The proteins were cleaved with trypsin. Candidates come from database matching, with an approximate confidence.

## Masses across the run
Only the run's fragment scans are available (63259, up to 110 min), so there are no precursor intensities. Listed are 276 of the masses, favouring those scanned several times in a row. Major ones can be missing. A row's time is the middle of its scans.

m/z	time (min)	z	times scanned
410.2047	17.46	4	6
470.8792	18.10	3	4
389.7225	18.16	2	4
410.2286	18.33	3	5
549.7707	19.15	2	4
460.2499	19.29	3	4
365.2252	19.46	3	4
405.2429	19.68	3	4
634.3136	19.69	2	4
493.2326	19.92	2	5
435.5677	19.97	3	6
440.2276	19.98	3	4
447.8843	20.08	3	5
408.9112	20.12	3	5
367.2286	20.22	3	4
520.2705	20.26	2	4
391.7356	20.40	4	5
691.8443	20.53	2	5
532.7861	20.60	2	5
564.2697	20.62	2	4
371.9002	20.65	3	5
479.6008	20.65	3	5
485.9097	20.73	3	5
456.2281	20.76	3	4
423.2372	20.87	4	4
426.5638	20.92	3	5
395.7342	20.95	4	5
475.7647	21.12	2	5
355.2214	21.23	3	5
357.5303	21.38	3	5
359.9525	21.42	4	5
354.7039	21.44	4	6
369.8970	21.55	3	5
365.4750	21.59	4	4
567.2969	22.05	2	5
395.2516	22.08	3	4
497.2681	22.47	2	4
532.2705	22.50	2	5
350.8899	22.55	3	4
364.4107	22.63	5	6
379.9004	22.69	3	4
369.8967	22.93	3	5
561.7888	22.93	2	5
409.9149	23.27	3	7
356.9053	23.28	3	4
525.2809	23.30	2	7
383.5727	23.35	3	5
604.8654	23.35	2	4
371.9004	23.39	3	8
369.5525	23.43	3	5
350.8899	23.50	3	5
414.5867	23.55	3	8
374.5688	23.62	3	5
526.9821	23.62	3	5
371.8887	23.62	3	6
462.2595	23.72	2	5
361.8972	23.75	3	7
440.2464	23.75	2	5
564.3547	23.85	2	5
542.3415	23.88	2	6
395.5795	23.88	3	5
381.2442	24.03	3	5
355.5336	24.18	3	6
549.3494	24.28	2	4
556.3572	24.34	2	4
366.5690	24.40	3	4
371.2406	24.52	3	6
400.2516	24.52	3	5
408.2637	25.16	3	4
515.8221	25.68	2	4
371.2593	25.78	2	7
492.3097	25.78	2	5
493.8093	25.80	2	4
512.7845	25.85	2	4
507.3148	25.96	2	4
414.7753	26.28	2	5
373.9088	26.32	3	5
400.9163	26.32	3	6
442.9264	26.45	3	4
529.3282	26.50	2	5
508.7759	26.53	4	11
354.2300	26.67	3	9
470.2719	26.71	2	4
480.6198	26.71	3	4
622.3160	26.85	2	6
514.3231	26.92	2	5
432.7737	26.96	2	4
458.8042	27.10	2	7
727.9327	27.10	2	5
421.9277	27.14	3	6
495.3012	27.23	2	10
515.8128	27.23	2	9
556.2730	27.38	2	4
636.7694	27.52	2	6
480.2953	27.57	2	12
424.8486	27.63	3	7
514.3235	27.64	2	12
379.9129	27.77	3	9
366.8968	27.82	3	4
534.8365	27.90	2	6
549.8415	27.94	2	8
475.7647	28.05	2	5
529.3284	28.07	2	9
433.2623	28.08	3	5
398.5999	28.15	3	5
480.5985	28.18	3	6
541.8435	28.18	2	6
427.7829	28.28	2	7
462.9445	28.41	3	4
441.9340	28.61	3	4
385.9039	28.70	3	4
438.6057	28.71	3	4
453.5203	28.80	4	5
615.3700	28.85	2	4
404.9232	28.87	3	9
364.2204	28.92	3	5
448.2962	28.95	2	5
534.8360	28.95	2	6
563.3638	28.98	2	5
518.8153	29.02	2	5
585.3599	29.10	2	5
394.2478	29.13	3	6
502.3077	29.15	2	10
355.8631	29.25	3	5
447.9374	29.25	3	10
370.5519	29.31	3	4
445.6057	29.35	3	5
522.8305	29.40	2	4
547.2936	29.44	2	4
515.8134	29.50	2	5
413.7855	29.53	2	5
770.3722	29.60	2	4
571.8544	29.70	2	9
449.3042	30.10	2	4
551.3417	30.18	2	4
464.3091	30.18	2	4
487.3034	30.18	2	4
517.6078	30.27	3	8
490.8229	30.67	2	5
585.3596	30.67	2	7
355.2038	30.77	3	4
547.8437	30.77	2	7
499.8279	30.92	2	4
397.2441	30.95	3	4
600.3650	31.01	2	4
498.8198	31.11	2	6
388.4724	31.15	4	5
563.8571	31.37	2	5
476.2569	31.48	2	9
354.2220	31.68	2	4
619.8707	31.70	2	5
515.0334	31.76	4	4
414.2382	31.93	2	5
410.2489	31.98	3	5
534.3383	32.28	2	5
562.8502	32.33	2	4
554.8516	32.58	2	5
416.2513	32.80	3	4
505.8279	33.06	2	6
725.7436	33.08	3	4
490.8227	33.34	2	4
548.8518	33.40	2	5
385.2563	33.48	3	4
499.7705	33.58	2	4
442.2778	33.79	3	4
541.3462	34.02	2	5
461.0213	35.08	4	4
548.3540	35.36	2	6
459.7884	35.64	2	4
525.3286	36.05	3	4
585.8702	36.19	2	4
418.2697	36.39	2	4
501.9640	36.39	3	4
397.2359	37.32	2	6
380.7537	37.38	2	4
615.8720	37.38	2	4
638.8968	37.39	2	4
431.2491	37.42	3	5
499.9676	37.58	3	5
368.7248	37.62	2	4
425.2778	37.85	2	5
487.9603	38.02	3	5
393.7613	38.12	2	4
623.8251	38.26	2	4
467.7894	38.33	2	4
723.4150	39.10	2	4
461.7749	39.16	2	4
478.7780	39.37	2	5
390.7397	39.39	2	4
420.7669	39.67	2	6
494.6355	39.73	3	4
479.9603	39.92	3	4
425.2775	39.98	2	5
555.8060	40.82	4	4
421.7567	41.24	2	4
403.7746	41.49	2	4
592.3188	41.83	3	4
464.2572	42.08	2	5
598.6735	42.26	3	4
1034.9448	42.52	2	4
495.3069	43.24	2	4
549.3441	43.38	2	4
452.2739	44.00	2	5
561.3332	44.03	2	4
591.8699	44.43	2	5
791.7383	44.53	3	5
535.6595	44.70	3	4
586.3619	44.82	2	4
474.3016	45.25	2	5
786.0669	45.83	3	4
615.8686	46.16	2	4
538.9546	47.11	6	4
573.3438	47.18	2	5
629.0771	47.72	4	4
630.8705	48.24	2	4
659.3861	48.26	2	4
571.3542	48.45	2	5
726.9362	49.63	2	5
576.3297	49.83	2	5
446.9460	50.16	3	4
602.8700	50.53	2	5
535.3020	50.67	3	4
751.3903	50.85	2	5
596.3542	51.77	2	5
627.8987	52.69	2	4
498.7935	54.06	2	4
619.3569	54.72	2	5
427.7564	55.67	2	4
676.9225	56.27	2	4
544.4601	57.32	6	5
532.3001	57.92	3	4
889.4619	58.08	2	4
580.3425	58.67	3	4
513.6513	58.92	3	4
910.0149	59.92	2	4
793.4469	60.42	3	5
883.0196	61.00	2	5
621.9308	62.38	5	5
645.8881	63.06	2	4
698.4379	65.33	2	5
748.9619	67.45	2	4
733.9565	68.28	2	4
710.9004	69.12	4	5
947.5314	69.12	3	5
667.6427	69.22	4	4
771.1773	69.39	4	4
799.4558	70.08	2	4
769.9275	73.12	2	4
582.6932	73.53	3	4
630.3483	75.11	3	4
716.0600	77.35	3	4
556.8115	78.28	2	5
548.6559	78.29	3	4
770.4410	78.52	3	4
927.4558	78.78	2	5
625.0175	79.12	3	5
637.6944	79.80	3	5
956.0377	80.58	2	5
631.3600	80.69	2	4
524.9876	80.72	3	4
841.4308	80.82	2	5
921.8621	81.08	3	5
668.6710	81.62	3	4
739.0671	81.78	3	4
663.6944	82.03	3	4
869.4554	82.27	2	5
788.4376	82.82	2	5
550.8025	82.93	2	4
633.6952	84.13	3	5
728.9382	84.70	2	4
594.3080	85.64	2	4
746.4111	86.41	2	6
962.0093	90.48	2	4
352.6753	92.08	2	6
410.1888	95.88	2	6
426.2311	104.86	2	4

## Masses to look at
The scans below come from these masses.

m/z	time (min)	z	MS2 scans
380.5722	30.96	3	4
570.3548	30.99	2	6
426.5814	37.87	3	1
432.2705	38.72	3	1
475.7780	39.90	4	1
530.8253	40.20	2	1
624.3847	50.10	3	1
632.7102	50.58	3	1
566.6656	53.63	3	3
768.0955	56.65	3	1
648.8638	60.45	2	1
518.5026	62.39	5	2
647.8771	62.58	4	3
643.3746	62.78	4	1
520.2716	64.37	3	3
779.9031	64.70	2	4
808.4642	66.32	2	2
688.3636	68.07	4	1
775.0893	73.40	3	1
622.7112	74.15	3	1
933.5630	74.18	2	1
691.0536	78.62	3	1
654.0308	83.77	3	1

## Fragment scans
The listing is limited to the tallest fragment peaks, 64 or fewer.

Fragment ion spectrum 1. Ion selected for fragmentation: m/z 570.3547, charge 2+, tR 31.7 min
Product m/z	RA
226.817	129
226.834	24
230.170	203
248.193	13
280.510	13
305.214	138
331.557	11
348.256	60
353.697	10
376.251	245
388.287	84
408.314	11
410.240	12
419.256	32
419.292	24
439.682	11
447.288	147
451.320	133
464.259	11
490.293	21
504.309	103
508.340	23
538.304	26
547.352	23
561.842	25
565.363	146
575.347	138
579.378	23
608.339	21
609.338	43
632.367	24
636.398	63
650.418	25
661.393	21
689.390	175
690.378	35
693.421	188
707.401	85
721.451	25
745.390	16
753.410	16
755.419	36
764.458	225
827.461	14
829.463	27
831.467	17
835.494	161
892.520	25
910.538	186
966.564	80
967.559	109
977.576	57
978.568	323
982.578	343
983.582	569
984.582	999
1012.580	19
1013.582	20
Fragment matches: 451.320 y1+; 508.340 y2+; 579.378 y3+; 636.398 y4+; 764.458 y6+; 376.251 b1+; 504.309 b3+; 632.367 b5+; 689.390 b6+; 348.256 a1+; 661.393 a6+; 561.842 precursor-NH3++; 305.214 tag ion
ID: [TMTpro]-AGAGAGK[TMTpro]
Confidence in the match: 0.70
Alternatives: [TMTpro]-AAGGAGK[TMTpro], probability 0.25
The order of two neighbouring residues is in doubt.

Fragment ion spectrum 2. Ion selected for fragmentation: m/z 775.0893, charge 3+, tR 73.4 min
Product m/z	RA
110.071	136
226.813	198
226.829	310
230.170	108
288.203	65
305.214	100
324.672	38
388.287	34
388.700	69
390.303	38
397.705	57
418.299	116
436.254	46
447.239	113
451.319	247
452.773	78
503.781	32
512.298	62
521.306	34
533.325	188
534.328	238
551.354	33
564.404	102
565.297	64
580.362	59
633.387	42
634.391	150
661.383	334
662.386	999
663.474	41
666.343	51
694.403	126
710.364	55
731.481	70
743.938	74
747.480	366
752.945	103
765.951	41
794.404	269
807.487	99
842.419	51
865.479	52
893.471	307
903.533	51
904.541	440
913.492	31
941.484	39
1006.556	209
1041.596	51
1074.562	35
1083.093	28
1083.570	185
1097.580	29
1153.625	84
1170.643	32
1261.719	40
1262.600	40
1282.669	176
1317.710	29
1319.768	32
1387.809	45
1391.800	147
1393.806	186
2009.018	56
Fragment matches: 451.319 y1+; 580.362 y2+; 694.403 y3+; 807.487 y4+; 904.541 y5+; 452.773 y5++; 1041.596 y6+; 521.306 y6++; 1170.643 y7+; 1317.710 y8+; 436.254 b1+; 565.297 b2+; 666.343 b3+; 794.404 b4+; 893.471 b5+; 1006.556 b6+; 1153.625 b7+; 1282.669 b8+; 710.364 b9++; 512.298 y6-H2O++; 865.479 a5+; 110.071 immonium H; 305.214 tag ion
ID: [TMTpro]-MQ[Deamidated]TQVLFEHPLNEK[TMTpro]
Confidence in the match: 0.99

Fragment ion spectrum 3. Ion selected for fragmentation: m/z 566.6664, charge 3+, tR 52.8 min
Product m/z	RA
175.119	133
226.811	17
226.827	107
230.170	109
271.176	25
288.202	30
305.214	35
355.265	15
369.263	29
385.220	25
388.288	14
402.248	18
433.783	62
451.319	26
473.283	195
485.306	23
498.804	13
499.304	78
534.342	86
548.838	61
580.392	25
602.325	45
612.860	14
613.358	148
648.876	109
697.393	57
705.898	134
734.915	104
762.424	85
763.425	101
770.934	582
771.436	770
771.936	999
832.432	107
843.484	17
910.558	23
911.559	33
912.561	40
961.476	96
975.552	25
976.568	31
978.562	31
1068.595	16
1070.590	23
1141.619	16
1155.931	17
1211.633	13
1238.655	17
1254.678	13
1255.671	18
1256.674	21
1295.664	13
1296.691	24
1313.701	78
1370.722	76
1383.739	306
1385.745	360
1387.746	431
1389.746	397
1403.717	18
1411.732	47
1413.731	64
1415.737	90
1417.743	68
Fragment matches: 175.119 y1+; 288.202 y2+; 402.248 y3+; 473.283 y4+; 602.325 y5+; 832.432 y7+; 961.476 y8+; 369.263 b1++; 433.783 b2++; 499.304 b3++; 548.838 b4++; 613.358 b5++; 648.876 b6++; 705.898 b7++; 271.176 y2-NH3+; 385.220 y3-NH3+; 305.214 tag ion
ID: [TMTpro]-K[TMTpro]EMVEANLR
Confidence in the match: 0.99

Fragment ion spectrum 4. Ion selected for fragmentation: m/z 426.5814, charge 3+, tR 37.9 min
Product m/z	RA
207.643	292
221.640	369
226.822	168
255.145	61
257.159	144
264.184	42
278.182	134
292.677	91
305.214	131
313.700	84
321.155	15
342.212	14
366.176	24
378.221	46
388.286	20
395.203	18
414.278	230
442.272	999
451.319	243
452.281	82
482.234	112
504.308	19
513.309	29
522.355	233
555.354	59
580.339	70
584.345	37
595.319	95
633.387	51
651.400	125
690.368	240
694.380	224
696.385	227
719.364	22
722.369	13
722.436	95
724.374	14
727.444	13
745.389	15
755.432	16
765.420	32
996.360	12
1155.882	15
Fragment matches: 395.203 y3+; 482.234 y4+; 595.319 y5+; 694.380 y6+; 765.420 y7+; 442.272 b1+; 221.640 b1++; 513.309 b2+; 257.159 b2++; 584.345 b3+; 292.677 b3++; 342.212 b4++; 321.155 y2-NH3+; 414.278 a1+; 305.214 tag ion
ID: [TMTpro]-HAAVISGYR
Confidence in the match: 0.99

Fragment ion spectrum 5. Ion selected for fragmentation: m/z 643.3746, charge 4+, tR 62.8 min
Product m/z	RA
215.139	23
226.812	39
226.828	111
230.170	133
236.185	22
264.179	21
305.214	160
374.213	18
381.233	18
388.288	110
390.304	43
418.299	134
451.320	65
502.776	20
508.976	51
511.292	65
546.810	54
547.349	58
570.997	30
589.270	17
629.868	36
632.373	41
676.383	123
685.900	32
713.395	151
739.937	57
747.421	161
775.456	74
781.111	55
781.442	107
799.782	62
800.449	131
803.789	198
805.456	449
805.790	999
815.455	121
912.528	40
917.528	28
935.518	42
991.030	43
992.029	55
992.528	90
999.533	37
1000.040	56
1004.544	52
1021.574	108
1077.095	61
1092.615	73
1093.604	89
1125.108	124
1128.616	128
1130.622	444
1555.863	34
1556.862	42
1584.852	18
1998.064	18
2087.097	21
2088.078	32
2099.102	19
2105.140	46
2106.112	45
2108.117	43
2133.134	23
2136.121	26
Fragment matches: 451.320 y1+; 381.233 y4++; 1021.574 y6+; 511.292 y6++; 1092.615 y7+; 546.810 y7++; 508.976 y8+++; 570.997 y10+++; 912.528 y11++; 632.373 y12+++; 1077.095 y14++; 418.299 b1+; 676.383 b3+; 747.421 b4+; 917.528 b6+; 739.937 b8++; 775.456 b9++; 1004.544 y6-NH3+; 502.776 y6-NH3++; 390.304 a1+; 305.214 tag ion
ID: [TMTpro]-IEEALGEK[TMTpro]APYN[Ammonia-loss]GRK[TMTpro]
Confidence in the match: 0.70

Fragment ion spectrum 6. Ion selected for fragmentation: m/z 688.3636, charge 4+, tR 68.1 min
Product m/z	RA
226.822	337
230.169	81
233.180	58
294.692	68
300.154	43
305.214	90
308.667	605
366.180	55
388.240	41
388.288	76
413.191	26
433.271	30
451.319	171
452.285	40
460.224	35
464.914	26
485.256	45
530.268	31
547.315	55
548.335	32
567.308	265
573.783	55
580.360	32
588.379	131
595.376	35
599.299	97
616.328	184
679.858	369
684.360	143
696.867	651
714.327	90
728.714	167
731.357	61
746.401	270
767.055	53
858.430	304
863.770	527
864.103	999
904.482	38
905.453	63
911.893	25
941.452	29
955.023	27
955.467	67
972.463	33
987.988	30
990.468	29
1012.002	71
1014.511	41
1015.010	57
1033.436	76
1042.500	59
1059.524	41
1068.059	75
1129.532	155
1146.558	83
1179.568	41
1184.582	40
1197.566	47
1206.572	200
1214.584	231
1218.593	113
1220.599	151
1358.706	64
Fragment matches: 388.240 y3+; 616.328 y5+; 308.667 y5++; 731.357 y6+; 366.180 y6++; 1059.524 y9+; 530.268 y9++; 1146.558 y10+; 573.783 y10++; 1358.706 y12+; 679.858 y12++; 728.714 y16+++; 767.055 y17+++; 452.285 b1+; 567.308 b2+; 696.867 b6++; 746.401 b7++; 1068.059 b13++; 485.256 y4-NH3+; 599.299 y5-NH3+; 300.154 y5-NH3++; 714.327 y6-NH3+; 955.467 y8-NH3+; 1042.500 y9-NH3+; 1129.532 y10-NH3+; 548.335 int DK[TMTpro]; 305.214 tag ion
ID: [TMTpro]-FDYDK[TMTpro]DVISSLQDNNGRR
Confidence in the match: 0.99

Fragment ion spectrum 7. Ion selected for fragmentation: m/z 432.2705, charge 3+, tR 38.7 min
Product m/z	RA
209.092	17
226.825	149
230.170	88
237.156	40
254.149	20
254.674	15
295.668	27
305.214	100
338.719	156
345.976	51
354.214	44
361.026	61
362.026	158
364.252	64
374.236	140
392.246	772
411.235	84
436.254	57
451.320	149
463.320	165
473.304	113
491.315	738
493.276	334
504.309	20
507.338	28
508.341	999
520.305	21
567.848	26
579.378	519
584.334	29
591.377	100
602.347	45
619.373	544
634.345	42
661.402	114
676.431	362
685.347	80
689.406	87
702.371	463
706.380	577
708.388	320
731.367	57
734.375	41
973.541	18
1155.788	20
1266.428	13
Fragment matches: 451.320 y1+; 508.341 y2+; 254.674 y2++; 579.378 y3+; 676.431 y4+; 338.719 y4++; 392.246 b1+; 491.315 b2+; 619.373 b3+; 473.304 b2-H2O+; 602.347 b3-NH3+; 364.252 a1+; 463.320 a2+; 591.377 a3+; 305.214 tag ion
ID: [TMTpro]-SVQPAGK[TMTpro]
Confidence in the match: 0.99

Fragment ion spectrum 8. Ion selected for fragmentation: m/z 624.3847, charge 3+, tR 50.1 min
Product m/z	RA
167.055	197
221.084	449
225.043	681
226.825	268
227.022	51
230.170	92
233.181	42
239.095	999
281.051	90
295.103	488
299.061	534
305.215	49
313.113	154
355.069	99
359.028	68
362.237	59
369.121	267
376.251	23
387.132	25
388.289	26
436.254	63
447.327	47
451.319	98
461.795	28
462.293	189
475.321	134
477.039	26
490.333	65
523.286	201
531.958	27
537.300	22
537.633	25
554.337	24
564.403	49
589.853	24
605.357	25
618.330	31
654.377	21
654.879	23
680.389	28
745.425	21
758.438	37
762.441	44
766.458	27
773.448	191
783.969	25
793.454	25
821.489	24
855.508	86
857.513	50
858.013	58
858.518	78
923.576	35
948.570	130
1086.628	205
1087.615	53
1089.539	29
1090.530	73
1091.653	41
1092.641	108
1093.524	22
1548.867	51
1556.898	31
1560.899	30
Fragment matches: 451.319 y1+; 564.403 y2+; 948.570 y6+; 376.251 b1+; 923.576 b3+; 462.293 b3++; 554.337 b5++; 589.853 b6++; 654.377 b7++; 305.215 tag ion; 654.879 b7++ 13C
ID: [TMTpro]-AK[TMTpro]DPSAELK[TMTpro]
Confidence in the match: 0.90

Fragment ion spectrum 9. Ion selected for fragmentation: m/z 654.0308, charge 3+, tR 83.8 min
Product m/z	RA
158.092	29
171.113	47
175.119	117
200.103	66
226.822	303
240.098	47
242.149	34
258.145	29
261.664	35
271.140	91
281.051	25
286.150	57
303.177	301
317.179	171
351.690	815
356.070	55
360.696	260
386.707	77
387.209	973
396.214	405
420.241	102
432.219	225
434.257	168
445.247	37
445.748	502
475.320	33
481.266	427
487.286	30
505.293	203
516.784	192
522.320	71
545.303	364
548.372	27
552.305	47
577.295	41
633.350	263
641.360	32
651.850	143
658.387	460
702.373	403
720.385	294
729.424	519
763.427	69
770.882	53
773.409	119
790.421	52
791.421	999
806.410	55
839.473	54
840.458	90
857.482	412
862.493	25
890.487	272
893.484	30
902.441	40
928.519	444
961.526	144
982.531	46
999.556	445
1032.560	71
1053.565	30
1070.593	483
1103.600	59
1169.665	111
Fragment matches: 175.119 y1+; 303.177 y2+; 432.219 y3+; 545.303 y4+; 658.387 y5+; 729.424 y6+; 857.482 y7+; 928.519 y8+; 999.556 y9+; 1070.593 y10+; 1169.665 y11+; 434.257 b1+; 505.293 b2+; 633.350 b3+; 720.385 b4+; 791.421 b5+; 890.487 b6+; 961.526 b7+; 1032.560 b8+; 1103.600 b9+; 158.092 y1-NH3+; 286.150 y2-NH3+; 641.360 y5-NH3+; 839.473 y7-H2O+; 840.458 y7-NH3+; 420.241 y7-H2O++; 982.531 y9-NH3+; 1053.565 y10-NH3+; 487.286 b2-H2O+; 702.373 b4-H2O+; 773.409 b5-H2O+; 763.427 a5+; 862.493 a6+; 171.113 int AV; 200.103 int AQ; 242.149 int AVA; 258.145 int SAV; 271.140 int AAQ
ID: [TMTpro]-EAQSAVAAAQALLEQR
Confidence in the match: 0.99

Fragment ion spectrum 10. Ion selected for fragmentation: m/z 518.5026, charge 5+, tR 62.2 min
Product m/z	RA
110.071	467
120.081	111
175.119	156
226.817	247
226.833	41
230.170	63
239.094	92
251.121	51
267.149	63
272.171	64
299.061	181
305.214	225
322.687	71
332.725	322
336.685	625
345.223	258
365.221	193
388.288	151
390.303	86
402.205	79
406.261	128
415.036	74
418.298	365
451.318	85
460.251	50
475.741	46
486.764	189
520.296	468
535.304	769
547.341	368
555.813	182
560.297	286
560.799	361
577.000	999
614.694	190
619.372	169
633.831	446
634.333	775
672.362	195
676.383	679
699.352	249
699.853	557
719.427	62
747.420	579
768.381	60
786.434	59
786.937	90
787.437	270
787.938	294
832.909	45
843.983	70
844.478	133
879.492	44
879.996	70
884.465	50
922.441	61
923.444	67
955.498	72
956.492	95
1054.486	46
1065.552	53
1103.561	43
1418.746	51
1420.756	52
Fragment matches: 451.318 y1+; 332.725 y3++; 520.296 y6++; 555.813 y7++; 577.000 y10+++; 614.694 y11+++; 418.298 b1+; 547.341 b2+; 676.383 b3+; 747.420 b4+; 390.303 a1+; 719.427 a4+; 619.372 int GEK[TMTpro]; 305.214 tag ion
ID: [TMTpro]-IEEALGEK[TMTpro]APYN[Deamidated]GRK[TMTpro]
Confidence in the match: 0.90

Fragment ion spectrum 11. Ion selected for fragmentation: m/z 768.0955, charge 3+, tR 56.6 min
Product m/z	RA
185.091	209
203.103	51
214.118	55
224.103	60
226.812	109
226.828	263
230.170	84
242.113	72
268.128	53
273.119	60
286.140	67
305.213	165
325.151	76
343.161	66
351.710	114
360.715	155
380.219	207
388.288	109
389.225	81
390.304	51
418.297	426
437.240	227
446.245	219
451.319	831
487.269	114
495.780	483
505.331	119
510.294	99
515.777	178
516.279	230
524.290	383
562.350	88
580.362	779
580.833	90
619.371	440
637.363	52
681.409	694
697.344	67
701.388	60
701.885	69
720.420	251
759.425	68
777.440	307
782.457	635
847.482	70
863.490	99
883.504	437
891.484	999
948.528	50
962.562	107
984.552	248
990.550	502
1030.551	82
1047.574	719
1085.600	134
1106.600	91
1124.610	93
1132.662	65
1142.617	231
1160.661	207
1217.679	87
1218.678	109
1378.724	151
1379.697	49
Fragment matches: 451.319 y1+; 580.362 y2+; 681.409 y3+; 782.457 y4+; 883.504 y5+; 984.552 y6+; 1085.600 y7+; 1142.617 y8+; 418.297 b1+; 505.331 b2+; 619.371 b3+; 720.420 b4+; 777.440 b5+; 891.484 b6+; 990.550 b7+; 1047.574 b8+; 1160.661 b9+; 1217.679 b10+; 562.350 y2-H2O+; 1124.610 y8-H2O+; 759.425 b5-H2O+; 1030.551 b8-NH3+; 390.304 a1+; 863.490 a6+; 962.562 a7+; 1132.662 a9+; 185.091 int TT-H2O; 203.103 int TT; 214.118 int NV; 273.119 int NTG; 305.213 tag ion; 1218.678 b10+ 13C
ID: [TMTpro]-ISNTGNVGIGTTTTTEK[TMTpro]
Confidence in the match: 0.99

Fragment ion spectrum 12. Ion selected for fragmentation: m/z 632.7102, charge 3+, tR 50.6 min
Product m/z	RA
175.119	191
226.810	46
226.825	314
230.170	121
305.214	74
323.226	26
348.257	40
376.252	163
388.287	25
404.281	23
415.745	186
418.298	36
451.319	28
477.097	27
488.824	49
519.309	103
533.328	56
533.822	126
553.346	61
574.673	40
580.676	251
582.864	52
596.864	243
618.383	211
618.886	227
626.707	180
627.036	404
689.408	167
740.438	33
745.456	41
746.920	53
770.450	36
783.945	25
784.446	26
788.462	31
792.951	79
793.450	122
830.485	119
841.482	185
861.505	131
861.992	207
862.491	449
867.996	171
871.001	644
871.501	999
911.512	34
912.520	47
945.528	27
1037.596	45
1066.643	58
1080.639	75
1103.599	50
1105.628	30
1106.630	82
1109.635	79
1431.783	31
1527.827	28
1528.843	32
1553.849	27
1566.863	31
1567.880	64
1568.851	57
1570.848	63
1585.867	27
Fragment matches: 175.119 y1+; 830.485 y7+; 415.745 y7++; 689.408 y9++; 746.920 y10++; 404.281 b1+; 519.309 b2+; 1066.643 b4+; 533.822 b4++; 618.886 b6++; 740.438 b8++; 861.505 b10++; 788.462 b9-NH3++; 626.707 precursor-H2O+++; 627.036 precursor-NH3+++; 305.214 tag ion
ID: [TMTpro]-VDK[TMTpro]DAVSRLER
Confidence in the match: 0.99

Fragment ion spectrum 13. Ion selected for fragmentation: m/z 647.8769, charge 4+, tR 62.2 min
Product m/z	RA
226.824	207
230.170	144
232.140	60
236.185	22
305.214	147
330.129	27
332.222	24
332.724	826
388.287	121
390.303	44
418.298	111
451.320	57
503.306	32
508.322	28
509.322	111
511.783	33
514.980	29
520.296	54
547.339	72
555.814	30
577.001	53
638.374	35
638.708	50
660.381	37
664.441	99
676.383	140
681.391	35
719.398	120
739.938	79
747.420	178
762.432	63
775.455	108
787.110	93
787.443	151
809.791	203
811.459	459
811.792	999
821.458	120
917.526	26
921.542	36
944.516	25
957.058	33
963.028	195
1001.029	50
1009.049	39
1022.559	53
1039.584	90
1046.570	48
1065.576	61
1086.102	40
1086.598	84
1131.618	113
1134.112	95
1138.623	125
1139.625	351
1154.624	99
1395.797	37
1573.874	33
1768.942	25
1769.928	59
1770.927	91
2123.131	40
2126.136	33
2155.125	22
The same neutral mass as scan 10, at another charge and at about the same time. Shared peaks include that scan's b2+, b3+, b4+, y1+, y3++, y6++, y7++ and y10+++.
Fragment matches: 451.320 y1+; 664.441 y3+; 332.724 y3++; 1039.584 y6+; 520.296 y6++; 555.814 y7++; 514.980 y8+++; 577.001 y10+++; 921.542 y11++; 957.058 y12++; 638.374 y12+++; 681.391 y13+++; 1086.102 y14++; 418.298 b1+; 547.339 b2+; 676.383 b3+; 747.420 b4+; 917.526 b6+; 1046.570 b7+; 739.938 b8++; 775.455 b9++; 963.028 b12++; 1022.559 y6-NH3+; 511.783 y6-NH3++; 390.303 a1+; 330.129 int EEA; 305.214 tag ion; 638.708 y12+++ 13C; 1086.598 y14++ 13C
ID: [TMTpro]-IEEALGEK[TMTpro]APYN[Deamidated]GRK[TMTpro]
Confidence in the match: 0.99

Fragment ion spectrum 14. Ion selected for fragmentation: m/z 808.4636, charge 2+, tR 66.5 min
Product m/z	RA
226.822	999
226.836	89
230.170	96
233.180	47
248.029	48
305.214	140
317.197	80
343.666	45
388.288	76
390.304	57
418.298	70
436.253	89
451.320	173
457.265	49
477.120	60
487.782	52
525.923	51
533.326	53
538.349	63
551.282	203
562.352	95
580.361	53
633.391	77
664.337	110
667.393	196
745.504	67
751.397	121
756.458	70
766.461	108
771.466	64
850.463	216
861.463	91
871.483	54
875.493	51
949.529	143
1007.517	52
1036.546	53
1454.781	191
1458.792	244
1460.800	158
Fragment matches: 451.320 y1+; 580.361 y2+; 667.393 y3+; 766.461 y4+; 533.326 y7++; 436.253 b1+; 551.282 b2+; 751.397 b4+; 850.463 b5+; 949.529 b6+; 562.352 y2-H2O+; 305.214 tag ion
ID: [TMTpro]-MDSLVVSEK[TMTpro]
Confidence in the match: 0.99

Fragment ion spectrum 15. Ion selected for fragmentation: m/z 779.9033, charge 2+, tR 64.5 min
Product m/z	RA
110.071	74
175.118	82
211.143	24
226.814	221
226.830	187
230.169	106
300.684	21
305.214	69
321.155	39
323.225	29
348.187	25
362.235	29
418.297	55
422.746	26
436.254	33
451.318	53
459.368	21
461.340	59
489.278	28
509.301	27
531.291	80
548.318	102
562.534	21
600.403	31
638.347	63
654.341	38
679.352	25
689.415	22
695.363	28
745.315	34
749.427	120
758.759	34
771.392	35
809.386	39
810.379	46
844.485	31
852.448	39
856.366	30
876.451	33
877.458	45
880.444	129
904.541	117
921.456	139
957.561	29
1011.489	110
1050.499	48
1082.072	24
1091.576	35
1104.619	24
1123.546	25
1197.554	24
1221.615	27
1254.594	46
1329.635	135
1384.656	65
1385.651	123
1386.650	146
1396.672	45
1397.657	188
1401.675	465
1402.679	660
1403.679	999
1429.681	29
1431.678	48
Fragment matches: 175.118 y1+; 548.318 y4+; 679.352 y5+; 921.456 y8+; 1050.499 y9+; 1197.554 y10+; 362.235 b1+; 509.301 b2+; 638.347 b3+; 695.363 b4+; 880.444 b6+; 1011.489 b7+; 1221.615 b9+; 321.155 y2-NH3+; 531.291 y4-NH3+; 852.448 a6+; 771.392 precursor-NH3++; 305.214 tag ion
ID: [TMTpro]-GFEGGQMPLYR
Confidence in the match: 0.99

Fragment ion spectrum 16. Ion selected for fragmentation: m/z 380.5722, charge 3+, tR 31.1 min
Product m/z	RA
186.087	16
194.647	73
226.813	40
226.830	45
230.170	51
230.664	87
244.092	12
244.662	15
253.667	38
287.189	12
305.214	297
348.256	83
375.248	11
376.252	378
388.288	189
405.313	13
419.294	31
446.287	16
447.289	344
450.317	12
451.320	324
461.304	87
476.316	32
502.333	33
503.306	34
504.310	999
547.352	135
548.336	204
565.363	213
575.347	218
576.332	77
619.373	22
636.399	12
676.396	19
Fragment matches: 451.320 y1+; 565.363 y3+; 636.399 y4+; 376.252 b1+; 504.310 b3+; 575.347 b4+; 547.352 y3-H2O+; 548.336 y3-NH3+; 619.373 y4-NH3+; 348.256 a1+; 476.316 a3+; 186.087 int AGG; 305.214 tag ion
ID: [TMTpro]-AGAAGGK[TMTpro]
Confidence in the match: 0.45
Alternatives: [TMTpro]-AGAGAGK[TMTpro], probability 0.20
The order of two neighbouring residues is in doubt.

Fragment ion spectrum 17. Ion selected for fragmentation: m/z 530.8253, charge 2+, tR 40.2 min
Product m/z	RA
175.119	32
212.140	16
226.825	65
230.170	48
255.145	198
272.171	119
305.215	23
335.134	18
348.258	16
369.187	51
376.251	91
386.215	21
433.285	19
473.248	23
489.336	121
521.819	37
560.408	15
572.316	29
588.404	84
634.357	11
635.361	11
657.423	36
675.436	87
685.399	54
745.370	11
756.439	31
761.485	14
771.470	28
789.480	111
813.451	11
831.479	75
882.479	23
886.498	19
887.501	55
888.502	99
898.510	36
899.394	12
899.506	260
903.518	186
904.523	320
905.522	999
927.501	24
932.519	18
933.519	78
Fragment matches: 175.119 y1+; 272.171 y2+; 386.215 y3+; 473.248 y4+; 572.316 y5+; 685.399 y6+; 376.251 b1+; 489.336 b2+; 588.404 b3+; 675.436 b4+; 789.480 b5+; 255.145 y2-NH3+; 369.187 y3-NH3+; 657.423 b4-H2O+; 771.470 b5-H2O+; 348.258 a1+; 560.408 a3+; 761.485 a5+; 521.819 precursor-H2O++; 305.215 tag ion
ID: [TMTpro]-ALVSNPR
Confidence in the match: 0.99

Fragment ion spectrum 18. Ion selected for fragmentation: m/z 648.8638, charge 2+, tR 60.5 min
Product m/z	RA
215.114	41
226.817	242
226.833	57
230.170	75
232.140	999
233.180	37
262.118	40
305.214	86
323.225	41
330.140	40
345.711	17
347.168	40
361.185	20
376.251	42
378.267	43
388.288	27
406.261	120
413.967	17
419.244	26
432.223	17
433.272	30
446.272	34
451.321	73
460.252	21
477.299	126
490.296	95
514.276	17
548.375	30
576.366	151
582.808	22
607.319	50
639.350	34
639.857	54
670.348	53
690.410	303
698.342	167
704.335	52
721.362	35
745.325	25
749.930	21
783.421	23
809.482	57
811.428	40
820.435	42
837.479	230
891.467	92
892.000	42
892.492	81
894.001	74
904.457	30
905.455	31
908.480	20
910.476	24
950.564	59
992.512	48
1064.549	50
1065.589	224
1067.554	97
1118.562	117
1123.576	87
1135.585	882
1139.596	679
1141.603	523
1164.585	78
Fragment matches: 232.140 y2+; 347.168 y3+; 460.252 y4+; 607.319 y5+; 721.362 y6+; 361.185 y6++; 820.435 y7+; 891.467 y8+; 406.261 b1+; 477.299 b2+; 576.366 b3+; 690.410 b4+; 837.479 b5+; 950.564 b6+; 1065.589 b7+; 215.114 y2-NH3+; 330.140 y3-NH3+; 704.335 y6-NH3+; 378.267 a1+; 548.375 a3+; 809.482 a5+; 639.857 precursor-H2O++; 432.223 int AVNF; 305.214 tag ion
ID: [TMTpro]-TAVNFIDGR
Confidence in the match: 0.99

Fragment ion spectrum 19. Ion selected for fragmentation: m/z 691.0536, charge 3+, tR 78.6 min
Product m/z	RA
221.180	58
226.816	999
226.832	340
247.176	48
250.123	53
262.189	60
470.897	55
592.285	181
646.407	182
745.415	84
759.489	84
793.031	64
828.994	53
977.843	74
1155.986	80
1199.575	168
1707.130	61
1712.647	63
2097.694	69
Fragment matches: nothing assigned
ID: no peptide assigned

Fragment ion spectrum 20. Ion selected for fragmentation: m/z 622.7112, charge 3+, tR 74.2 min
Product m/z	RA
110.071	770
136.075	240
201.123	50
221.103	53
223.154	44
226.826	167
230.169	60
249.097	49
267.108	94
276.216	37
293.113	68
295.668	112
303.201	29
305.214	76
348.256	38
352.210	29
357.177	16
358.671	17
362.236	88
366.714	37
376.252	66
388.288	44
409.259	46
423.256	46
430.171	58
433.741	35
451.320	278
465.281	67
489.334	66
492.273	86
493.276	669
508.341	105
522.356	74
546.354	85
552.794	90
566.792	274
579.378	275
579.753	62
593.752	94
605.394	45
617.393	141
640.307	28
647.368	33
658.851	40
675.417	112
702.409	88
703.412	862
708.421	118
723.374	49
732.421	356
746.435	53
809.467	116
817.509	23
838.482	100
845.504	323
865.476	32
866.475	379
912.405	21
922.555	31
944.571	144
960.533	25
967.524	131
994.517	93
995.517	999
Fragment matches: 451.320 y1+; 522.356 y2+; 579.378 y3+; 708.421 y4+; 809.467 y5+; 922.555 y6+; 376.252 b1+; 489.334 b2+; 546.354 b3+; 617.393 b4+; 732.421 b5+; 845.504 b6+; 944.571 b7+; 348.256 a1+; 817.509 a6+; 357.177 int LGAN[Deamidated]; 305.214 tag ion
ID: [TMTpro]-ALGAN[Deamidated]LVLTEGAK[TMTpro]
Confidence in the match: 0.99

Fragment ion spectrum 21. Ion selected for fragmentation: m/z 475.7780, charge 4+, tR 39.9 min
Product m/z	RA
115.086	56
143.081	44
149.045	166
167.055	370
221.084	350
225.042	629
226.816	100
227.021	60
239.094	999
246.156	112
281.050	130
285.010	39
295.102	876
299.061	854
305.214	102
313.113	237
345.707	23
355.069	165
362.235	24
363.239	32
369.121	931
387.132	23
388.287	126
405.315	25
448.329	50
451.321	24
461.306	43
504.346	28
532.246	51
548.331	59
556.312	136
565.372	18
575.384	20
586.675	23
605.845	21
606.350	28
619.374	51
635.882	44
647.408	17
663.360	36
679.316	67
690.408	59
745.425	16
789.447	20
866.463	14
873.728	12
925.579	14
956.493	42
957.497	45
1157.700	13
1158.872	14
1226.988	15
Fragment matches: 246.156 y2+; 532.246 y5+; 679.316 y6+; 556.312 y7++; 605.845 y8++; 663.360 y9++; 586.675 y10+++; 143.081 b2+; 575.384 b3+; 690.408 b4+; 345.707 b4++; 115.086 a2+; 305.214 tag ion; 606.350 y8++ 13C
ID: AAK[TMTpro]DVK[TMTpro]FGNDAR
Confidence in the match: 0.90

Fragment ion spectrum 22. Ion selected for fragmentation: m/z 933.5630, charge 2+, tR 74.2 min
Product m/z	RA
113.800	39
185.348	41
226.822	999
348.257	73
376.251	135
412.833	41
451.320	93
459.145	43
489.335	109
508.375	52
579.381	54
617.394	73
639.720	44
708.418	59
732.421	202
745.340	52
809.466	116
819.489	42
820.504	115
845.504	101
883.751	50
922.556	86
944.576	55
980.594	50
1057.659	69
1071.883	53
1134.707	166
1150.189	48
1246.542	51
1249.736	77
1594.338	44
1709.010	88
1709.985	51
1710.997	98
Same neutral mass as scan 20, at another charge and at about the same time. The peaks in common include scan 20's b5+, b6+, b7+, y1+, y3+, y4+, y5+ and y6+.
Fragment matches: 451.320 y1+; 579.381 y3+; 708.418 y4+; 809.466 y5+; 922.556 y6+; 1134.707 y8+; 1249.736 y9+; 376.251 b1+; 489.335 b2+; 617.394 b4+; 732.421 b5+; 845.504 b6+; 944.576 b7+; 1057.659 b8+; 348.257 a1+
ID: [TMTpro]-ALGAN[Deamidated]LVLTEGAK[TMTpro]
Confidence in the match: 0.99

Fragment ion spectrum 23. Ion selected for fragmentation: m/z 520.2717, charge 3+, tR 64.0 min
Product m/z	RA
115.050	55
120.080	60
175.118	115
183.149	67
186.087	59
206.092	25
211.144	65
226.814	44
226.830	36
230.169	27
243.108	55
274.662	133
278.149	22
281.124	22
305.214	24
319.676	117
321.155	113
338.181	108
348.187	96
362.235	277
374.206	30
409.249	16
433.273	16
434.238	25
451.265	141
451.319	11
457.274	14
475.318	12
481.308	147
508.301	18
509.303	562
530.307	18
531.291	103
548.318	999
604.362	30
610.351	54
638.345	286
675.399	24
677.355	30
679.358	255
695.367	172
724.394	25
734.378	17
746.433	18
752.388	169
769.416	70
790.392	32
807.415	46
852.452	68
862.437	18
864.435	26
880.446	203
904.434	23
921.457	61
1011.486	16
Same neutral mass as scan 15, at another charge. Recurring here: scan 15's b3+, b4+, b6+, b7+, y1+, y4+, y5+ and y8+.
Fragment matches: 175.118 y1+; 338.181 y2+; 451.265 y3+; 548.318 y4+; 274.662 y4++; 679.358 y5+; 807.415 y6+; 864.435 y7+; 921.457 y8+; 362.235 b1+; 509.303 b2+; 638.345 b3+; 695.367 b4+; 752.388 b5+; 880.446 b6+; 1011.486 b7+; 321.155 y2-NH3+; 434.238 y3-NH3+; 530.307 y4-H2O+; 531.291 y4-NH3+; 790.392 y6-NH3+; 904.434 y8-NH3+; 677.355 b4-H2O+; 734.378 b5-H2O+; 862.437 b6-H2O+; 481.308 a2+; 610.351 a3+; 724.394 a5+; 852.452 a6+; 115.050 int GG; 183.149 int PL-CO; 186.087 int GQ; 211.144 int PL; 243.108 int GGQ; 374.206 int PLY; 120.080 immonium F; 305.214 tag ion
ID: [TMTpro]-GFEGGQMPLYR
Confidence in the match: 0.99

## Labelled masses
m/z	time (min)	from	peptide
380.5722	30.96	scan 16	[TMTpro]-AGAAGGK[TMTpro] (only a guess)
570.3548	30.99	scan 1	[TMTpro]-AGAGAGK[TMTpro] (uncertain)
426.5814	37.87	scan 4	[TMTpro]-HAAVISGYR
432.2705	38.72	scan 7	[TMTpro]-SVQPAGK[TMTpro]
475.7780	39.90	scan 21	AAK[TMTpro]DVK[TMTpro]FGNDAR
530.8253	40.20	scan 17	[TMTpro]-ALVSNPR
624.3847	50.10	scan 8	[TMTpro]-AK[TMTpro]DPSAELK[TMTpro]
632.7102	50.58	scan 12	[TMTpro]-VDK[TMTpro]DAVSRLER
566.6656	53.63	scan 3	[TMTpro]-K[TMTpro]EMVEANLR
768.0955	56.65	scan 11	[TMTpro]-ISNTGNVGIGTTTTTEK[TMTpro]
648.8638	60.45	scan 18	[TMTpro]-TAVNFIDGR
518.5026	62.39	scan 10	[TMTpro]-IEEALGEK[TMTpro]APYN[Deamidated]GRK[TMTpro]
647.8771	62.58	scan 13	[TMTpro]-IEEALGEK[TMTpro]APYN[Deamidated]GRK[TMTpro]
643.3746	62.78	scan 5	[TMTpro]-IEEALGEK[TMTpro]APYN[Ammonia-loss]GRK[TMTpro] (uncertain)
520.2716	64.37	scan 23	[TMTpro]-GFEGGQMPLYR
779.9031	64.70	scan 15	[TMTpro]-GFEGGQMPLYR
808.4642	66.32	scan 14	[TMTpro]-MDSLVVSEK[TMTpro]
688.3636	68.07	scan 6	[TMTpro]-FDYDK[TMTpro]DVISSLQDNNGRR
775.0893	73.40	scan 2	[TMTpro]-MQ[Deamidated]TQVLFEHPLNEK[TMTpro]
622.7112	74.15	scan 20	[TMTpro]-ALGAN[Deamidated]LVLTEGAK[TMTpro]
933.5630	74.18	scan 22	[TMTpro]-ALGAN[Deamidated]LVLTEGAK[TMTpro]
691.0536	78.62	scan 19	no label
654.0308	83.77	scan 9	[TMTpro]-EAQSAVAAAQALLEQR